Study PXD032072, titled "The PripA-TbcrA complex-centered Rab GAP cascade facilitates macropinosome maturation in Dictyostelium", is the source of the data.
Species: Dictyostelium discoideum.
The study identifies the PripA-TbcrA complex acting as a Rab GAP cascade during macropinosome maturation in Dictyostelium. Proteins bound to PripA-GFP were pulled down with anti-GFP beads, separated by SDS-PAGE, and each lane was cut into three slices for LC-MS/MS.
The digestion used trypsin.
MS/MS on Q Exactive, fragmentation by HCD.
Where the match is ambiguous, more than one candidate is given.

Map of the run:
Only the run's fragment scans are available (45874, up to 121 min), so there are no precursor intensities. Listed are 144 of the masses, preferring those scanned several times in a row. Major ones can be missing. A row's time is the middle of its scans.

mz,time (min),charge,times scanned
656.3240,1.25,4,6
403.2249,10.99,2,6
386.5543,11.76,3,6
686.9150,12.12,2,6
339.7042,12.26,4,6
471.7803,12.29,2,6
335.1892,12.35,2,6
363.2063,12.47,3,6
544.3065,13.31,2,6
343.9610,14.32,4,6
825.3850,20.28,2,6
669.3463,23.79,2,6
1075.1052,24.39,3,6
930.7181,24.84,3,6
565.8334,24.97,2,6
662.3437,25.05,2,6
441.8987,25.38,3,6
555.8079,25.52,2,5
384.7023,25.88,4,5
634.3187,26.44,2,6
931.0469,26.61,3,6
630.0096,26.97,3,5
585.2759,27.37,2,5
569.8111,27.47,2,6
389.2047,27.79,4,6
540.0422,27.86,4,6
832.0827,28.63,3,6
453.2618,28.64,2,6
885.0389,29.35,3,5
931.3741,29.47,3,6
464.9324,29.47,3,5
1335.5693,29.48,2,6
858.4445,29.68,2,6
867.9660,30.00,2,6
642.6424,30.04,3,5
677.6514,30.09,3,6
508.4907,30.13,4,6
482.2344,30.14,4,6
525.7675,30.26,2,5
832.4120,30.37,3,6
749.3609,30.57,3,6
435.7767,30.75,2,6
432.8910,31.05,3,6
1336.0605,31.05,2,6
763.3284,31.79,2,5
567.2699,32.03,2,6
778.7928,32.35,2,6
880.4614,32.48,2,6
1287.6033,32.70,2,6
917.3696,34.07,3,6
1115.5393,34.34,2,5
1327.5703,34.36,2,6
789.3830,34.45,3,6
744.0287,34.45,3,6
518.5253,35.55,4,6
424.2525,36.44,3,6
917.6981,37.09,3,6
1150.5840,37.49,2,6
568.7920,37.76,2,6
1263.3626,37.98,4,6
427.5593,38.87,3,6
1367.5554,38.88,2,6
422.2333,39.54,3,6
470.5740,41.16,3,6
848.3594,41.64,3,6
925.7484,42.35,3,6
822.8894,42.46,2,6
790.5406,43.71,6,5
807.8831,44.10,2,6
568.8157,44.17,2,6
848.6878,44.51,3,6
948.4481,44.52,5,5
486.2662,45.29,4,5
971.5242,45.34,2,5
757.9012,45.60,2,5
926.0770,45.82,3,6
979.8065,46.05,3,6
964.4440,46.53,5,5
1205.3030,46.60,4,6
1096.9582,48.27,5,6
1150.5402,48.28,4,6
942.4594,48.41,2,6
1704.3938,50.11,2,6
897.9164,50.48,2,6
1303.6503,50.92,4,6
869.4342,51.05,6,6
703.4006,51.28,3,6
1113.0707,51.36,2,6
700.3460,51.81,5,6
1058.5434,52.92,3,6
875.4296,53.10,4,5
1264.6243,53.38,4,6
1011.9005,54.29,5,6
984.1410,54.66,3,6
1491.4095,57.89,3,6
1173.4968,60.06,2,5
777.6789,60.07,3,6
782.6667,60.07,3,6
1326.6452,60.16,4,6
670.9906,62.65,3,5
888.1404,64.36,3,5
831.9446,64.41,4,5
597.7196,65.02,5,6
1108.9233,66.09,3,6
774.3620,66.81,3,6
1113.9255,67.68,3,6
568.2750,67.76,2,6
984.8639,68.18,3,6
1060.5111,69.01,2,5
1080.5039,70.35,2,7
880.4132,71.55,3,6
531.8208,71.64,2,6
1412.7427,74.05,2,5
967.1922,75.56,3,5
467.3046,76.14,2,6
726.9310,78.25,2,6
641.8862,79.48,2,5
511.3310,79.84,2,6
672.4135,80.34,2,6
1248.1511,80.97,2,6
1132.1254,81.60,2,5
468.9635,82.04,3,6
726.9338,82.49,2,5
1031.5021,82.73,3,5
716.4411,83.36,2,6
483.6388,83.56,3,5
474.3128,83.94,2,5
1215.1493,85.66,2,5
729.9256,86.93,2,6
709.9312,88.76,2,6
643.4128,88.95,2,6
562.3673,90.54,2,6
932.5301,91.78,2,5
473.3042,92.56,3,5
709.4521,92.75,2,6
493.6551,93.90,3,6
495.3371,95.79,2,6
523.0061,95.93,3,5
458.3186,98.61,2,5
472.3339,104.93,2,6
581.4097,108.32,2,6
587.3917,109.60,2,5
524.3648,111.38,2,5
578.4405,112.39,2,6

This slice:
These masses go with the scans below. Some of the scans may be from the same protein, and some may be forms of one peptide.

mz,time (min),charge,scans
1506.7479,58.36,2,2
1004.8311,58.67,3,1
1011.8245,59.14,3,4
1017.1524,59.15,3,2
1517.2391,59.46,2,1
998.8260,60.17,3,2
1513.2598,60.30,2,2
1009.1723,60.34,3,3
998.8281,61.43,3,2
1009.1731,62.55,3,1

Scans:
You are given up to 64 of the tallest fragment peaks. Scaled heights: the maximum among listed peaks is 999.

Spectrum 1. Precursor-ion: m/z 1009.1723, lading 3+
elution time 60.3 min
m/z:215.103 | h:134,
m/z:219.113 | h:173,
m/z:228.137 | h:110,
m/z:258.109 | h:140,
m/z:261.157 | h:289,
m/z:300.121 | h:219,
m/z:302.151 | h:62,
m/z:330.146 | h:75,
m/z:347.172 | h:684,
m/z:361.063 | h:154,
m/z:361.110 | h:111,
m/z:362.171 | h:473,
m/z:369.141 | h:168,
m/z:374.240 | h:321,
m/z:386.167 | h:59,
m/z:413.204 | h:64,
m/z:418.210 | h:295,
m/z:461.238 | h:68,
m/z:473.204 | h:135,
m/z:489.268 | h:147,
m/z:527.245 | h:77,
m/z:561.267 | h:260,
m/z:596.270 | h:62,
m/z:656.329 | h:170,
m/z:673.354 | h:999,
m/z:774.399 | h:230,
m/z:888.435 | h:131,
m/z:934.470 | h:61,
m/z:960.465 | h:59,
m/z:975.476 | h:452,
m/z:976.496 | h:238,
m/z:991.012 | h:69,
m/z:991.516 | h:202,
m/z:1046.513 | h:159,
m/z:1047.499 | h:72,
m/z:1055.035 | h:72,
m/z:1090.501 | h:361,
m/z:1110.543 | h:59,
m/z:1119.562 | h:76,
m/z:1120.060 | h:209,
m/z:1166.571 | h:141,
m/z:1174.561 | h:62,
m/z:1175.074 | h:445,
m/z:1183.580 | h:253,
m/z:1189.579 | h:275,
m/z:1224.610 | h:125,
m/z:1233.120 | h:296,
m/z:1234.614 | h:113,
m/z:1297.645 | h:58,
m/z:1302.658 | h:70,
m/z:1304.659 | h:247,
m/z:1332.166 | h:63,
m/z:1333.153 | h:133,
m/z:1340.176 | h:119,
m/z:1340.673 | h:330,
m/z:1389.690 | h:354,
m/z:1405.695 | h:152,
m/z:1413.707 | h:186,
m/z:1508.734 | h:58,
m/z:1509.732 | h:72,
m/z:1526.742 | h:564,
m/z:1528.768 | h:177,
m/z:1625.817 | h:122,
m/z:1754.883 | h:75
Possible sequences:
1. AQFAE[+14.0157]VQEQLNQVHSLVDSNTPSDLNK, 90%
Identified fragments:
internal AE[+14.0157]	215.103
internal FA	219.113
internal VQ	228.137
internal QE	258.109
y2	261.157
internal PSD	300.121
b3-NH3	330.146
b3	347.172
internal FAE[+14.0157]	362.171
y3	374.240
internal QEQ	386.167
internal PSDL	413.204
b4	418.210
internal FAE[+14.0157]V	461.238
y4	489.268
internal PSDLN	527.245
b5	561.267
y6-NH3	656.329
y6	673.354
y7	774.399
y8	888.435
y17++	934.470
y9	975.476
y18++	991.012
y19-NH3++	1046.513
y19++	1055.035
y10	1090.501
y20-H2O++	1110.543
y20++	1119.562
y21-NH3++	1175.074
y21++	1183.580
y11	1189.579
y22-NH3++	1224.610
y22++	1233.120
y12	1302.658
y23++	1304.659
y24++	1340.176
y24++ 13C	1340.673
y13	1389.690
y25++	1413.707
y14-H2O	1508.734
y14-NH3	1509.732
y14	1526.742
y15	1625.817

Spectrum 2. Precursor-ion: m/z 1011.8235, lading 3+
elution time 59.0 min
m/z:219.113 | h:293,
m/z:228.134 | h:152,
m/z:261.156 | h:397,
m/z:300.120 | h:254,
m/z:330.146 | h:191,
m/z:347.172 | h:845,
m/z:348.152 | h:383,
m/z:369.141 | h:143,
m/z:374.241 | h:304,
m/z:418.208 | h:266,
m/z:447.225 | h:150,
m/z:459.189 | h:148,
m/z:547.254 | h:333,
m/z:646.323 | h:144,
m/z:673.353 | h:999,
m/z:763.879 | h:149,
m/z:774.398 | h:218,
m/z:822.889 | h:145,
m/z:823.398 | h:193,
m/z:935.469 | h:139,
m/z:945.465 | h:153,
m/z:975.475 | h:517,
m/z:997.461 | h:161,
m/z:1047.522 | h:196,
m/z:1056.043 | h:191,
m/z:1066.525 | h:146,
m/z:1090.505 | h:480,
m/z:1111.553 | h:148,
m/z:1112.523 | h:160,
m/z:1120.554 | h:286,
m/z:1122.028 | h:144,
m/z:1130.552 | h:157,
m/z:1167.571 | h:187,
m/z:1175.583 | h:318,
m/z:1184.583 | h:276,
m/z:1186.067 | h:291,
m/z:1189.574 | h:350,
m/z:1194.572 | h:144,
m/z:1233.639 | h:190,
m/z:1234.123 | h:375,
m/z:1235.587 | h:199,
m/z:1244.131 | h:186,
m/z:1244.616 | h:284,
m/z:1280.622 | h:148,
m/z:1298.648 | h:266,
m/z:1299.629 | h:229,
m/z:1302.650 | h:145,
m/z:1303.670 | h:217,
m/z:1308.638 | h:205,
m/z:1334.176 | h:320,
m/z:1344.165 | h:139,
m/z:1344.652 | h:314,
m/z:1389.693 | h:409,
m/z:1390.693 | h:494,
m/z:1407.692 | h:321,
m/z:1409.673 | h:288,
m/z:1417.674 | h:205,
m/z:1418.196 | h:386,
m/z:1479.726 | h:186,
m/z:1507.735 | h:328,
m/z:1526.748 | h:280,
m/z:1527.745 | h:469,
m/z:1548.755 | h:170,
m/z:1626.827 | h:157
Relative to scan 1, this peptide measures about 7.95 Da heavier. Recurring here: that scan's y6, y7, y9, y10, y11, y12, y13 and y14. Moved by the same mass, divided by the ion's charge: scan 1's y23++ to 1308.638, y24++ to 1344.165, y25++ to 1417.674.
Possible sequences:
1. AQFAEVQEQLNQVHSLVDSNTPSDLNK with a sodium ion in place of a proton (+21.982 Da); the site is not settled, 90%
Identified fragments:
internal FA	219.113
internal VQ	228.134
y2	261.156
internal PSD	300.120
b3-NH3	330.146
b3	347.172
y3	374.241
b4	418.208
internal FAEV	447.225
b5	547.254
b6	646.323
y6	673.353
y14++	763.879
y7	774.398
b14++	822.889
b14++ 13C	823.398
y25+++	945.465
y9	975.475
y10	1090.505
b20-NH3++	1122.028
b20++	1130.552
y21-NH3++	1186.067
y11	1189.574
y21++	1194.572
y22-NH3++	1235.587
y22++	1244.131
y23-H2O++	1299.629
y12	1302.650
y23++	1308.638
y24++	1344.165
y13	1389.693
y13 13C	1390.693
y25++	1417.674
a13	1479.726
b13	1507.735
y14	1526.748
y14 13C	1527.745

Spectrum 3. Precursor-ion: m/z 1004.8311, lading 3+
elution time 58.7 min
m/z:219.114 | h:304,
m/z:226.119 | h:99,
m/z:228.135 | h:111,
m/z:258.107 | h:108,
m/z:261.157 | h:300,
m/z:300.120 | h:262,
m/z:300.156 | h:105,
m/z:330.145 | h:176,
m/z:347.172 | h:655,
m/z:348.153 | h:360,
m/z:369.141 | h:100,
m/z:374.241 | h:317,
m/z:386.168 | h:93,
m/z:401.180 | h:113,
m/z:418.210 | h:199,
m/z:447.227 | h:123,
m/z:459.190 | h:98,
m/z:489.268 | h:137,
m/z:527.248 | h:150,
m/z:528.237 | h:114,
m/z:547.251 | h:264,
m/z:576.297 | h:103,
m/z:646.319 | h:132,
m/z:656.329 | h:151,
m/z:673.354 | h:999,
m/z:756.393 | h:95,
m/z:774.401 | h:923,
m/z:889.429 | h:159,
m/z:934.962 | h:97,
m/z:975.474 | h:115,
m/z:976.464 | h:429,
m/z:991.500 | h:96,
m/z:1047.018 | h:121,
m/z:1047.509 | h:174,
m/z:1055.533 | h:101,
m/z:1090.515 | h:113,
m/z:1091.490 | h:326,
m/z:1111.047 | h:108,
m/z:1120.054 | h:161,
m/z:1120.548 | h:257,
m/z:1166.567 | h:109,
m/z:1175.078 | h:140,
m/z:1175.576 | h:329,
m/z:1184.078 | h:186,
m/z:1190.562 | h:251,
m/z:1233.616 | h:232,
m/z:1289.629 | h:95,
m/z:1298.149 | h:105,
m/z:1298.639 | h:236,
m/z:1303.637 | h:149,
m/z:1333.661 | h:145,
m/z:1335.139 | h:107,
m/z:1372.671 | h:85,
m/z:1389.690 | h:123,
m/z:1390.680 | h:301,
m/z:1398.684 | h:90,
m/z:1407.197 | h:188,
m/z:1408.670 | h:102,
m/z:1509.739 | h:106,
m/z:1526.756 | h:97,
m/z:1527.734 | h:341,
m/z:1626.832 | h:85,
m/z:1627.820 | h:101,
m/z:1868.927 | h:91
Compared with scan 1, this peptide measures about 13.02 Da lighter. Recurring here: that scan's b3, b4, y2, y3, y4, y6 and y7. Shifted by that mass, divided by the ion's charge: that scan's y23++ to 1298.149, y24++ to 1333.661, y25++ to 1407.197.
Possible sequences:
1. AQFAEVQEQLNQVHSLVDSN[+0.9840]TPSDLNK, 99%
Identified fragments:
internal FA	219.114
internal VQ	228.135
y2	261.157
internal PSD	300.120
internal AEV	300.156
b3-NH3	330.145
b3	347.172
y3	374.241
internal QEQ	386.168
b4-NH3	401.180
b4	418.210
internal FAEV	447.227
y4	489.268
internal PSDLN	527.248
b5	547.251
y5	576.297
b6	646.319
y6-NH3	656.329
y6	673.354
y7-H2O	756.393
y7	774.401
y8	889.429
y17++	934.962
y9	976.464
y18++	991.500
y19-NH3++	1047.018
y19++	1055.533
y10	1091.490
b20-H2O++	1111.047
b20++	1120.054
b20++ 13C	1120.548
y21-H2O++	1175.078
y21-NH3++	1175.576
y21++	1184.078
y11	1190.562
y22++	1233.616
y23-NH3++	1289.629
y23++	1298.149
y12	1303.637
y24++	1333.661
y13-H2O	1372.671
y13	1390.680
y25-NH3++	1398.684
y25++	1407.197
y14-H2O	1509.739
y14	1527.734
y17	1868.927

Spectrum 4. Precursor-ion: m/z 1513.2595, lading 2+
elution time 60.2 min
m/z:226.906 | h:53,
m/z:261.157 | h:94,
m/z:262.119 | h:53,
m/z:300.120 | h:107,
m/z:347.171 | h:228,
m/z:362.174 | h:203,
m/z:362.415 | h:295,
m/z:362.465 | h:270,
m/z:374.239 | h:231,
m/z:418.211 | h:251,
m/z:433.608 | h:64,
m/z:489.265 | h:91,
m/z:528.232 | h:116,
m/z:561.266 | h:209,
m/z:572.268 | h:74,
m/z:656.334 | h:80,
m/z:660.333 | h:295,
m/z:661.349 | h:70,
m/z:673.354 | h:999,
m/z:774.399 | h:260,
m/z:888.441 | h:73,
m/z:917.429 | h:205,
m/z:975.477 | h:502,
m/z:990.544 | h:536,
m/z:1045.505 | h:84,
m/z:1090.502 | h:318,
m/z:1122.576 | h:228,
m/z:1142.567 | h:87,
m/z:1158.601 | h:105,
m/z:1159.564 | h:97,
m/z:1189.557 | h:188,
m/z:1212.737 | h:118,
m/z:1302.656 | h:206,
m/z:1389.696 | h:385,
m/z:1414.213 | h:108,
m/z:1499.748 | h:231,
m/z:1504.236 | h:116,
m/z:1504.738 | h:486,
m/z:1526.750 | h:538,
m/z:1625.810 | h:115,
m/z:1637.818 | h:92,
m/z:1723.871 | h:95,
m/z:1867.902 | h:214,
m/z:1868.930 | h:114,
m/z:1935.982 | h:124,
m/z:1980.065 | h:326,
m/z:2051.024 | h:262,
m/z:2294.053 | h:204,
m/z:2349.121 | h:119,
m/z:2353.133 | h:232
The same neutral mass as scan 1, in a different charge state and at about the same time. Recurring here: that scan's y8, y9, y10, y11, y12, y13, y14 and y15.
Possible sequences:
1. AQFAE[+14.0157]VQEQLNQVHSLVDSNTPSDLNK, 90%
Identified fragments:
y2	261.157
internal PSD	300.120
b3	347.171
internal FAE[+14.0157]	362.174
y3	374.239
b4	418.211
y4	489.265
b5	561.266
y6-NH3	656.334
b6	660.333
y6	673.354
y7	774.399
y8	888.441
b8	917.429
y9	975.477
b9	1045.505
y10	1090.502
b10	1158.601
y11	1189.557
y12	1302.656
y13	1389.696
b13	1499.748
parent-H2O++	1504.236
parent-NH3++	1504.738
y14	1526.750
y15	1625.810
b15	1723.871
y17	1867.902
b17	1935.982
b18	2051.024
y21-NH3	2349.121
b21	2353.133

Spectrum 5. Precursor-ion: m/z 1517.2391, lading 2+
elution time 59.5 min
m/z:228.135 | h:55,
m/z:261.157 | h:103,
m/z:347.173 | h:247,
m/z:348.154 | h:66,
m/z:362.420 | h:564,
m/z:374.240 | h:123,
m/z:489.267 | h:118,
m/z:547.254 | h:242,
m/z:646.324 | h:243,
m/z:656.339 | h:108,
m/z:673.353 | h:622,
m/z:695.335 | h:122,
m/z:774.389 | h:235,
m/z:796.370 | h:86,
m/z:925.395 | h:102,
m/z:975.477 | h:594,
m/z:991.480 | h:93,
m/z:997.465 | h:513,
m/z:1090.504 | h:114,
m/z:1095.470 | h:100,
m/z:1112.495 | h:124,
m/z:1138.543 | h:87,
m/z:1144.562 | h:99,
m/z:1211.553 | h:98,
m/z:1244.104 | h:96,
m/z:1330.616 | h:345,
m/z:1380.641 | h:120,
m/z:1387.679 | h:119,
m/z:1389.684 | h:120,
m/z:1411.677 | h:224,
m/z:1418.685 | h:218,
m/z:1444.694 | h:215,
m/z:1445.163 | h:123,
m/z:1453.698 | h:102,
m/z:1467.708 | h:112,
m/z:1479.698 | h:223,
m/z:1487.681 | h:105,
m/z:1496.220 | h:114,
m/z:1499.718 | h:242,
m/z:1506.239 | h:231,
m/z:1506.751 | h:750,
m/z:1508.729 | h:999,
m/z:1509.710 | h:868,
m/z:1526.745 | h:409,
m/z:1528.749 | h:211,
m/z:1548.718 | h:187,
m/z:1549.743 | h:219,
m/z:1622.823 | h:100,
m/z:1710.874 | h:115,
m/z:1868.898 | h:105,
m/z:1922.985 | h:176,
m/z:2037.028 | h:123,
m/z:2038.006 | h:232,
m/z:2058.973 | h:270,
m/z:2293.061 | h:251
Same neutral mass as scan 2, at another charge and at about the same time. A modification may sit on another residue here, which would move the fragments between the two sites. Shared peaks include that scan's b3, b5, b6, y2, y3, y6, y9 and y22++.
Possible sequences:
1. AQFAEVQEQLNQVHSLVDSNTPSDLNK with a sodium ion in place of a proton (+21.982 Da); the site is not settled, 90%
Identified fragments:
internal VQ	228.135
y2	261.157
b3	347.173
internal FAE	348.154
y3	374.240
y4	489.267
b5	547.254
b6	646.324
y6	673.353
b7	774.389
y9	975.477
y10-NH3	1095.470
y10	1112.495
b10	1144.562
y11	1211.553
y22++	1244.104
b24++	1330.616
y13	1411.677
b13-H2O	1467.708
parent-NH3++	1508.729
y14	1548.718
b14	1622.823
b18	2058.973

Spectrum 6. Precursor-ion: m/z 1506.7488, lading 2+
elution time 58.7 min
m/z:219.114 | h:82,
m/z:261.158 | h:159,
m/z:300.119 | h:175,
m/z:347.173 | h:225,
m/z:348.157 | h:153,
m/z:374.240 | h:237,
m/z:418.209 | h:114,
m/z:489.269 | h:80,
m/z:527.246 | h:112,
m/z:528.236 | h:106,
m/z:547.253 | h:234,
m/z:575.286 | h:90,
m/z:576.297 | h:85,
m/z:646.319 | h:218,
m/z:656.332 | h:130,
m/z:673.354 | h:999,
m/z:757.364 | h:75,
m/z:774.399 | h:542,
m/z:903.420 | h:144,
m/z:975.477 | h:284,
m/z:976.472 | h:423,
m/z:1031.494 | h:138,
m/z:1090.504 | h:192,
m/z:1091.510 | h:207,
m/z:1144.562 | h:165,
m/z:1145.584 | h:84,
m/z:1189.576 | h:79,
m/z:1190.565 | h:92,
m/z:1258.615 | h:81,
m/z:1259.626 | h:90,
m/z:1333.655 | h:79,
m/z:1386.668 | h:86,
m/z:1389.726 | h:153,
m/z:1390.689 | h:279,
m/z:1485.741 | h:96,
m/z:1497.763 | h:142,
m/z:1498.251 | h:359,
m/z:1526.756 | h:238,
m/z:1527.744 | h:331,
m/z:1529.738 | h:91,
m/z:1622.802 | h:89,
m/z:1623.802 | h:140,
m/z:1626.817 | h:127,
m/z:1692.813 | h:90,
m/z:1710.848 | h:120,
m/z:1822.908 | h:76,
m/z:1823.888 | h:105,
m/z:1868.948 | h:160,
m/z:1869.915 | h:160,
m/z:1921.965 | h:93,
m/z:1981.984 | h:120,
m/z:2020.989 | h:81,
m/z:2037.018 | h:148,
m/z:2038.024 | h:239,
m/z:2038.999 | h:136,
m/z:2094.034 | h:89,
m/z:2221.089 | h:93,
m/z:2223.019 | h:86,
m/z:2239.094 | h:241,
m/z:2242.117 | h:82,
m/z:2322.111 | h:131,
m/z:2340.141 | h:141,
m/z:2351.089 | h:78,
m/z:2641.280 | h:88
Same neutral mass as scan 3, at another charge and at about the same time. Recurring here: that scan's y5, y6, y7, y9, y11, y13, y14 and y24++.
Possible sequences:
1. AQFAEVQEQLNQVHSLVDSN[+0.9840]TPSDLNK, 70%
Identified fragments:
internal FA	219.114
y2	261.158
internal PSD	300.119
b3	347.173
internal FAE	348.157
y3	374.240
b4	418.209
y4	489.269
internal PSDLN	527.246
b5	547.253
y5	576.297
b6	646.319
y6-NH3	656.332
y6	673.354
b7-NH3	757.364
y7	774.399
b8	903.420
y9	976.472
b9	1031.494
b10	1144.562
y11	1190.565
b11	1258.615
b11 13C	1259.626
y24++	1333.655
b12	1386.668
y13	1390.689
b13	1485.741
y14	1527.744
b14	1622.802
b14 13C	1623.802
y15	1626.817
b15-NH3	1692.813
b16	1822.908
b17	1921.965
y18	1981.984
b18	2037.018
b18 13C	2038.024
b20-H2O	2221.089
b20	2239.094
b21-H2O	2322.111
b21	2340.141

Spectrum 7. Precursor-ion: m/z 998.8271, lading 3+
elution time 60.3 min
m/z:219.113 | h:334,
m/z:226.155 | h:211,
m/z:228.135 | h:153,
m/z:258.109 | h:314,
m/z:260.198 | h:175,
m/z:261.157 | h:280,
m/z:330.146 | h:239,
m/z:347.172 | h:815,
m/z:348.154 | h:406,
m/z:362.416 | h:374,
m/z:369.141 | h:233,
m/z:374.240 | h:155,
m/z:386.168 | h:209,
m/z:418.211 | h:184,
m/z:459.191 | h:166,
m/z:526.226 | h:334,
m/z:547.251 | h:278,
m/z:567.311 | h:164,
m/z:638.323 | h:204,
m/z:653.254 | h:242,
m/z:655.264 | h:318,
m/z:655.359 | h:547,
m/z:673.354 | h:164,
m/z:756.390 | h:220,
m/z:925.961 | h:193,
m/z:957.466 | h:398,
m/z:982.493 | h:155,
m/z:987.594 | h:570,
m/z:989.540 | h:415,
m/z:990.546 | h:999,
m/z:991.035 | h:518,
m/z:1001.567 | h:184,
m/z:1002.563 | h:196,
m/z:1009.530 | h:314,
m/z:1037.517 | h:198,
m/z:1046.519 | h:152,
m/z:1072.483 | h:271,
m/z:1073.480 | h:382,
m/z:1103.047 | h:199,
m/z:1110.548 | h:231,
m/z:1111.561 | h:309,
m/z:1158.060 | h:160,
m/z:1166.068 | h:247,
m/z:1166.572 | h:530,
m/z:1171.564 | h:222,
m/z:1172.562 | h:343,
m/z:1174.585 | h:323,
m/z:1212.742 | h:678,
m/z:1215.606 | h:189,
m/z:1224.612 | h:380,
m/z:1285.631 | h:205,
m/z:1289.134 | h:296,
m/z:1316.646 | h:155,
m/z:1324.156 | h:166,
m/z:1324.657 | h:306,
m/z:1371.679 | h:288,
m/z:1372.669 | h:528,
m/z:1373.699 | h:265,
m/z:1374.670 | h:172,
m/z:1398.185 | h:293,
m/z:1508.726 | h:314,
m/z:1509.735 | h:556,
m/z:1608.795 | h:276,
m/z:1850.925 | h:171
Against scan 3, this peptide measures about 18.01 Da lighter. The peaks in common include that scan's b3, b4, b5, y2, y3 and y6. Shifted by that mass: scan 3's y10 to 1073.480, y11 to 1172.562, y12 to 1285.631, y13 to 1372.669, y14 to 1509.735.
Possible sequences:
1. AQFAEVQEQLNQVHSLVDSN[-17.0265]TPSDLNK, 70%
Identified fragments:
y2	261.157
b3-NH3	330.146
b3	347.172
y3	374.240
internal QEQ	386.168
b4	418.211
b5	547.251
y6	673.354
y7-H2O	756.390
y17++	925.961
y18++	982.493
y19-H2O++	1037.517
y19++	1046.519
y10	1073.480
y21-H2O++	1166.068
y21-NH3++	1166.572
y11	1172.562
y22-H2O++	1215.606
y22++	1224.612
y12	1285.631
y23++	1289.134
y24++	1324.657
y13	1372.669
y25++	1398.185
y14	1509.735
y15	1608.795

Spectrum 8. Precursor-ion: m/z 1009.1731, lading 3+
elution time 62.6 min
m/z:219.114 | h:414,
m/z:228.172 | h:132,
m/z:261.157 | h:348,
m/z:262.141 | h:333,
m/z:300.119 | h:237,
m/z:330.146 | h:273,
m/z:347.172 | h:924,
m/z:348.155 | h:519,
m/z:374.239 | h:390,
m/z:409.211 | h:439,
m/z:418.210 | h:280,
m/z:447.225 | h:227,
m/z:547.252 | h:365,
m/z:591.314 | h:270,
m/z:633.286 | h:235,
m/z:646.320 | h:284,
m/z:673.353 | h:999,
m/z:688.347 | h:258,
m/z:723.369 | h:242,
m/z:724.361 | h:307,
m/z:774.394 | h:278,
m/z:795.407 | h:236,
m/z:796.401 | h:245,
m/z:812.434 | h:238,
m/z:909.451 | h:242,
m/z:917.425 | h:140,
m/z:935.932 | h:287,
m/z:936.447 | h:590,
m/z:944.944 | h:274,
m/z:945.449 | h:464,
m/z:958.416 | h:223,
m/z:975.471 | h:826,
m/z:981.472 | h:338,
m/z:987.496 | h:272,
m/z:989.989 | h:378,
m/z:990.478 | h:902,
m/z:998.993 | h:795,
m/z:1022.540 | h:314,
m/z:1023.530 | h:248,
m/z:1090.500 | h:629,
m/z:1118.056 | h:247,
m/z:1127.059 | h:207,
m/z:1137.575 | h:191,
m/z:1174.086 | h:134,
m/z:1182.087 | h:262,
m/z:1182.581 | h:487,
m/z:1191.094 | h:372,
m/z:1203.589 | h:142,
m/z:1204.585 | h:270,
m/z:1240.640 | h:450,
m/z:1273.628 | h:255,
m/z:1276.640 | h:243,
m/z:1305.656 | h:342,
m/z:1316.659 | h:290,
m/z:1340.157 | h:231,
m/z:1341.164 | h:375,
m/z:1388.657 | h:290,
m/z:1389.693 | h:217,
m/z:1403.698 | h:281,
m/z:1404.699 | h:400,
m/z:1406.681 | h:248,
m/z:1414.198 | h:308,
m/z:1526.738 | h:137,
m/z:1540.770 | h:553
Possible sequences: none found

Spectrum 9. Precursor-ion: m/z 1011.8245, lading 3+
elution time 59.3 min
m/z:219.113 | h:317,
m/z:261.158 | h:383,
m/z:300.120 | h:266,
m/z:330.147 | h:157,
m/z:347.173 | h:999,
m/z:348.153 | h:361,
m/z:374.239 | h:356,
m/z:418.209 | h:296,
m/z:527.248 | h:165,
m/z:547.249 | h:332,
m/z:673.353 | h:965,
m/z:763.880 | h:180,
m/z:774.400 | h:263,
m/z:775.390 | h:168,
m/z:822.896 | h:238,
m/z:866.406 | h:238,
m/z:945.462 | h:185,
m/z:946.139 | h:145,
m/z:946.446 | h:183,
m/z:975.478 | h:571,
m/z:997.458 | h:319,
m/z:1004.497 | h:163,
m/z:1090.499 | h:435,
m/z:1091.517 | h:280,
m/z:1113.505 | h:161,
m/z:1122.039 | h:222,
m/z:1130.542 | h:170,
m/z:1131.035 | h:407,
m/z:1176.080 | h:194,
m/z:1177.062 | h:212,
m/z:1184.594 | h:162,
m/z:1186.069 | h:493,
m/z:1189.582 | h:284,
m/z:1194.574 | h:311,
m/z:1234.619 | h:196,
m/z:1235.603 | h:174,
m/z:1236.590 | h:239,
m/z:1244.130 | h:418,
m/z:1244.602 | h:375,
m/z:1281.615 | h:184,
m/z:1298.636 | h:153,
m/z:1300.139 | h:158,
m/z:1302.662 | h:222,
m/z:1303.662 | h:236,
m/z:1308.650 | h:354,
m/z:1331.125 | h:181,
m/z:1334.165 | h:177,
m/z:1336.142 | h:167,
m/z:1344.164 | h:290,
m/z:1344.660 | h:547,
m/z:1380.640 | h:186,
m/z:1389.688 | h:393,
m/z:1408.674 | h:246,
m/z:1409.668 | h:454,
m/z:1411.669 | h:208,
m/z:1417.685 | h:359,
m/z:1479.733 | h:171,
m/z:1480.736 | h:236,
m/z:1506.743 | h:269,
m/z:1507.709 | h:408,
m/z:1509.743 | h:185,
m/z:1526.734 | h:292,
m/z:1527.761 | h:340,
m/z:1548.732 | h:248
The same precursor as scan 2 and at about the same time. Shared peaks include scan 2's y14, y14++, y21++, y22++, y23++, y24++, y25++ and y25+++.
Possible sequences:
1. AQFAEVQEQLNQVHSLVDSNTPSDLNK plus a sodium ion in place of a proton (+21.982 Da), site not determined, 90%
Identified fragments:
internal FA	219.113
y2	261.158
internal PSD	300.120
b3-NH3	330.147
b3	347.173
y3	374.239
b4	418.209
internal PSDLN	527.248
b5	547.249
y6	673.353
y14++	763.880
y7	774.400
b14++	822.896
b15++	866.406
y25+++	945.462
y9	975.478
y10	1090.499
b20-NH3++	1122.039
b20++	1130.542
b20++ 13C	1131.035
y21-NH3++	1186.069
y11	1189.582
y21++	1194.574
y22-NH3++	1235.603
y22++	1244.130
y23-NH3++	1300.139
y12	1302.662
y12 13C	1303.662
y23++	1308.650
y24++	1344.164
y24++ 13C	1344.660
y13	1389.688
b12	1408.674
y25++	1417.685
a13	1479.733
a13 13C	1480.736
b13	1507.709
y14-NH3	1509.743
y14	1526.734

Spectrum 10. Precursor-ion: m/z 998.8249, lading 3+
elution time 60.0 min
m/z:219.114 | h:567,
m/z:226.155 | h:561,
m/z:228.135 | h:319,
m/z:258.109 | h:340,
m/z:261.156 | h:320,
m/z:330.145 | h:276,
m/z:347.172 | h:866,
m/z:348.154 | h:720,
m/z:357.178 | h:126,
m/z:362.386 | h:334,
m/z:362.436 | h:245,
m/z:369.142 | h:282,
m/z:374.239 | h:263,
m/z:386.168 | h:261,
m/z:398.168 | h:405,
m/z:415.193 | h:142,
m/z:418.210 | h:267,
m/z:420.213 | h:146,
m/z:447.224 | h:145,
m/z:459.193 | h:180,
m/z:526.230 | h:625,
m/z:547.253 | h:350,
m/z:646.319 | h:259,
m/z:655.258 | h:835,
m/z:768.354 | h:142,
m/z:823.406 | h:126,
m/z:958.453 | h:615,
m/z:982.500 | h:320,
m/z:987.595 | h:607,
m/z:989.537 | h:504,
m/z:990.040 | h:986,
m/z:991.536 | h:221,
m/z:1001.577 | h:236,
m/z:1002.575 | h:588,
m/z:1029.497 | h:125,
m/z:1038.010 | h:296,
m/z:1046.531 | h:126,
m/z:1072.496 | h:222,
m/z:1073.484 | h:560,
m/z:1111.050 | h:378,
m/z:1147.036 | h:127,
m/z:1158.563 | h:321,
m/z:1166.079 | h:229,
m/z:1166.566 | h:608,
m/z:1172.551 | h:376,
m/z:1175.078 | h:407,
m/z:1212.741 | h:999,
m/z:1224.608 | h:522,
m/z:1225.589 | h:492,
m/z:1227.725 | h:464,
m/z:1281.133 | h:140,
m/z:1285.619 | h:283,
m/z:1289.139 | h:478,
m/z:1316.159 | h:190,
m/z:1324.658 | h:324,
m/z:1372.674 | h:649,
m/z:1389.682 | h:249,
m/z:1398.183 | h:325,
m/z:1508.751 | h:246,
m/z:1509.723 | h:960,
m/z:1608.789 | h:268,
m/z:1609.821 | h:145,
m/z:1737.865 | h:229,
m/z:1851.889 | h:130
Relative to scan 3, this peptide measures about 18.02 Da lighter. Recurring here: that scan's b3, b4, b5, b6, y2 and y3. Moved by the same mass, divided by the ion's charge: scan 3's b20++ to 1111.050, y9 to 958.453, y10 to 1073.484, y11 to 1172.551, y12 to 1285.619.
Possible sequences:
1. AQFAEVQEQLNQVHSLVDSN[-17.0265]TPSDLNK, 65%
Identified fragments:
internal FA	219.114
internal VQ	228.135
internal QE	258.109
y2	261.156
b3-NH3	330.145
b3	347.172
internal EVQ	357.178
y3	374.239
internal QEQ	386.168
b4	418.210
internal FAEV	447.224
b5	547.253
b6	646.319
y9	958.453
y18++	982.500
y19-NH3++	1038.010
y19++	1046.531
y10	1073.484
b20++	1111.050
y21-H2O++	1166.079
y21-NH3++	1166.566
y11	1172.551
y21++	1175.078
y22++	1224.608
y12	1285.619
y23++	1289.139
y24++	1324.658
y13	1372.674
y25-NH3++	1389.682
y25++	1398.183
y14	1509.723
y15	1608.789

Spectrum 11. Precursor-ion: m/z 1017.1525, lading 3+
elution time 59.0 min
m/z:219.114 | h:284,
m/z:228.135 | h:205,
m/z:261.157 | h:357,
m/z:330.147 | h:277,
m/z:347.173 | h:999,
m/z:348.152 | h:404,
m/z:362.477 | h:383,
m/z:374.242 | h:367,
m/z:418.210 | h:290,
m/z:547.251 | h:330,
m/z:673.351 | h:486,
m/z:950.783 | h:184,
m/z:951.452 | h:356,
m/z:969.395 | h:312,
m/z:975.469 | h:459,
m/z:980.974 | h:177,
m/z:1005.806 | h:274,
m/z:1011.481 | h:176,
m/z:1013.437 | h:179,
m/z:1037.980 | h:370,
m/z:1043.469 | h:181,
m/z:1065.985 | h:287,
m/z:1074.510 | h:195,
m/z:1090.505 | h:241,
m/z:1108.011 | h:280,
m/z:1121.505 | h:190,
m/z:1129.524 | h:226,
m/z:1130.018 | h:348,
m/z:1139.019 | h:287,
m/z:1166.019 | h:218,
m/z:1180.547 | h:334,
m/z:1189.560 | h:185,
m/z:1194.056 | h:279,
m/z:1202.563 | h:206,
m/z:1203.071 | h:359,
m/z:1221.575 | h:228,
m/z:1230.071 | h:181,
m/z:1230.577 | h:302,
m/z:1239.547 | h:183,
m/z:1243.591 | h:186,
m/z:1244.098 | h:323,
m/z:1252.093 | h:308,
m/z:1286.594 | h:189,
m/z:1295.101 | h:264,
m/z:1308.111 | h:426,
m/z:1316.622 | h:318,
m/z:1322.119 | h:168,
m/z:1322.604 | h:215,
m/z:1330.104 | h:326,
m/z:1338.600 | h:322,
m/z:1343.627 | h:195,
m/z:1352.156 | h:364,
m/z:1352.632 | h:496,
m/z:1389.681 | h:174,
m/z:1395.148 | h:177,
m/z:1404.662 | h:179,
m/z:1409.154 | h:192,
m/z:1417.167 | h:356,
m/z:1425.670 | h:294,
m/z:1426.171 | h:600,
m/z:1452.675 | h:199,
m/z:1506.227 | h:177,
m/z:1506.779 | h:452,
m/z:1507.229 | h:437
Possible sequences:
1. AQFAEVQEQLNQVHSLVDSNTPSDLNK, carrying a calcium ion in place of two protons (+37.947 Da) at an undetermined site, 40%
Identified fragments:
internal FA	219.114
internal VQ	228.135
y2	261.157
b3-NH3	330.147
b3	347.173
y3	374.242
b4	418.210
b5	547.251
y6	673.351
y25+++	950.783
y9	975.469
parent-NH3+++	1011.481
b18++	1037.980
y10	1090.505
b20-H2O++	1129.524
b20-NH3++	1130.018
b21-NH3++	1180.547
y11	1189.560
y21-NH3++	1194.056
y21++	1202.563
y21++ 13C	1203.071
y22-NH3++	1243.591
y22-NH3++ 13C	1244.098
y22++	1252.093
y23-NH3++	1308.111
y23++	1316.622
b24-NH3++	1330.104
b24++	1338.600
y24-NH3++	1343.627
y13	1389.681
b25++	1395.148
y25-NH3++	1417.167
y25++	1425.670
y25++ 13C	1426.171

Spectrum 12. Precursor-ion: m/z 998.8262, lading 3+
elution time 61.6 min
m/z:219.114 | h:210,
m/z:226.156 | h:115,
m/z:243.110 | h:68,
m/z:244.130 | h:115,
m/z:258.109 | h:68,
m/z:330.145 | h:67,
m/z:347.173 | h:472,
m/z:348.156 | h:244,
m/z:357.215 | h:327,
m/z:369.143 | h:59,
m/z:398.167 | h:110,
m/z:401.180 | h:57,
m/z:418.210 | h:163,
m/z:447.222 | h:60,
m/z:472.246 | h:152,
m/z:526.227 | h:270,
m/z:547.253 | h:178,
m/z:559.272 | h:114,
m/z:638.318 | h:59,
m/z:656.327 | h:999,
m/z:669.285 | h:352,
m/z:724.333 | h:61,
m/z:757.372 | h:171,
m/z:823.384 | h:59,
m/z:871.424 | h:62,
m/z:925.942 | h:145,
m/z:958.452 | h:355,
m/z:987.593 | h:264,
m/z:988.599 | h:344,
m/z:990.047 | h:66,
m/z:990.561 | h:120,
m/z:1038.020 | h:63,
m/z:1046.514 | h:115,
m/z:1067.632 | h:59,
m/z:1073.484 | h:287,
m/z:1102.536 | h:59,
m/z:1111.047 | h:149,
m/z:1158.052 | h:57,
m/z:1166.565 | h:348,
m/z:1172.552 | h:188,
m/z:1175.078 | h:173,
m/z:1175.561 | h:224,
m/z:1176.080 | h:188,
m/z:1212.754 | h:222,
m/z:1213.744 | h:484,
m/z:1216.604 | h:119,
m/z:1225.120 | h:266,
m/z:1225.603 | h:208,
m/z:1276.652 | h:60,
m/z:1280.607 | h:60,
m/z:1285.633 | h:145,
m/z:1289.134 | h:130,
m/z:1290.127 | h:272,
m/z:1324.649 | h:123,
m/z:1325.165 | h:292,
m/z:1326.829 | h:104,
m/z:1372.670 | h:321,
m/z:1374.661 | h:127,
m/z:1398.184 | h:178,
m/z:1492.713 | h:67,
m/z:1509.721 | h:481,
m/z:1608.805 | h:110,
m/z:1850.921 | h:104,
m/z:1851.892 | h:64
Against scan 3, the neutral mass is about 18.01 Da lighter. The peaks in common include that scan's b3, b4 and b5. Shifted by that mass: that scan's y8 to 871.424, y9 to 958.452, y10 to 1073.484, y11 to 1172.552, y12 to 1285.633.
Possible sequences:
1. AQFAEVQEQLNQVHSLVDSNTPSDLN[-17.0265]K, 75%
Identified fragments:
internal FA	219.114
internal NQ	243.110
y2	244.130
internal QE	258.109
b3-NH3	330.145
b3	347.173
internal FAE	348.156
y3	357.215
b4-NH3	401.180
b4	418.210
internal FAEV	447.222
y4	472.246
b5	547.253
y5	559.272
y6-H2O	638.318
y6	656.327
y7	757.372
y8	871.424
y17++	925.942
y9	958.452
y19-NH3++	1038.020
y19++	1046.514
y10	1073.484
y20-NH3++	1102.536
y20++	1111.047
y21-NH3++	1166.565
y11	1172.552
y21++	1175.078
y23-NH3++	1280.607
y12	1285.633
y23++	1289.134
y24++	1324.649
y13	1372.670
y25++	1398.184
y14-NH3	1492.713
y14	1509.721
y15	1608.805
y17	1850.921

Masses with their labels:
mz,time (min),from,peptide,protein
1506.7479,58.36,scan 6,AQFAEVQEQLNQVHSLVDSN[+0.9840]TPSDLNK (uncertain),"DDB_G0275795, if the peptide is right"
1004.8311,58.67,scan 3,AQFAEVQEQLNQVHSLVDSN[+0.9840]TPSDLNK,DDB_G0275795
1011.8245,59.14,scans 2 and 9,"AQFAEVQEQLNQVHSLVDSNTPSDLNK and a sodium ion in place of a proton (+21.982 Da), position not fixed by the fragments",DDB_G0275795
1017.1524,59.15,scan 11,AQFAEVQEQLNQVHSLVDSNTPSDLNK with a calcium ion in place of two protons (+37.947 Da) (unlocalised) (only a guess),"DDB_G0275795, if the peptide is right"
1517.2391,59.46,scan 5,AQFAEVQEQLNQVHSLVDSNTPSDLNK with a sodium ion in place of a proton (+21.982 Da); the site is not settled,DDB_G0275795
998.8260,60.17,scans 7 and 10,AQFAEVQEQLNQVHSLVDSN[-17.0265]TPSDLNK (uncertain),"DDB_G0275795, if the peptide is right"
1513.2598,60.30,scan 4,AQFAE[+14.0157]VQEQLNQVHSLVDSNTPSDLNK,DDB_G0275795
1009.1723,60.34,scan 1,AQFAE[+14.0157]VQEQLNQVHSLVDSNTPSDLNK,DDB_G0275795
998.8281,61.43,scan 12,AQFAEVQEQLNQVHSLVDSNTPSDLN[-17.0265]K (uncertain),"DDB_G0275795, if the peptide is right"
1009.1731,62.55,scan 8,unlabelled,-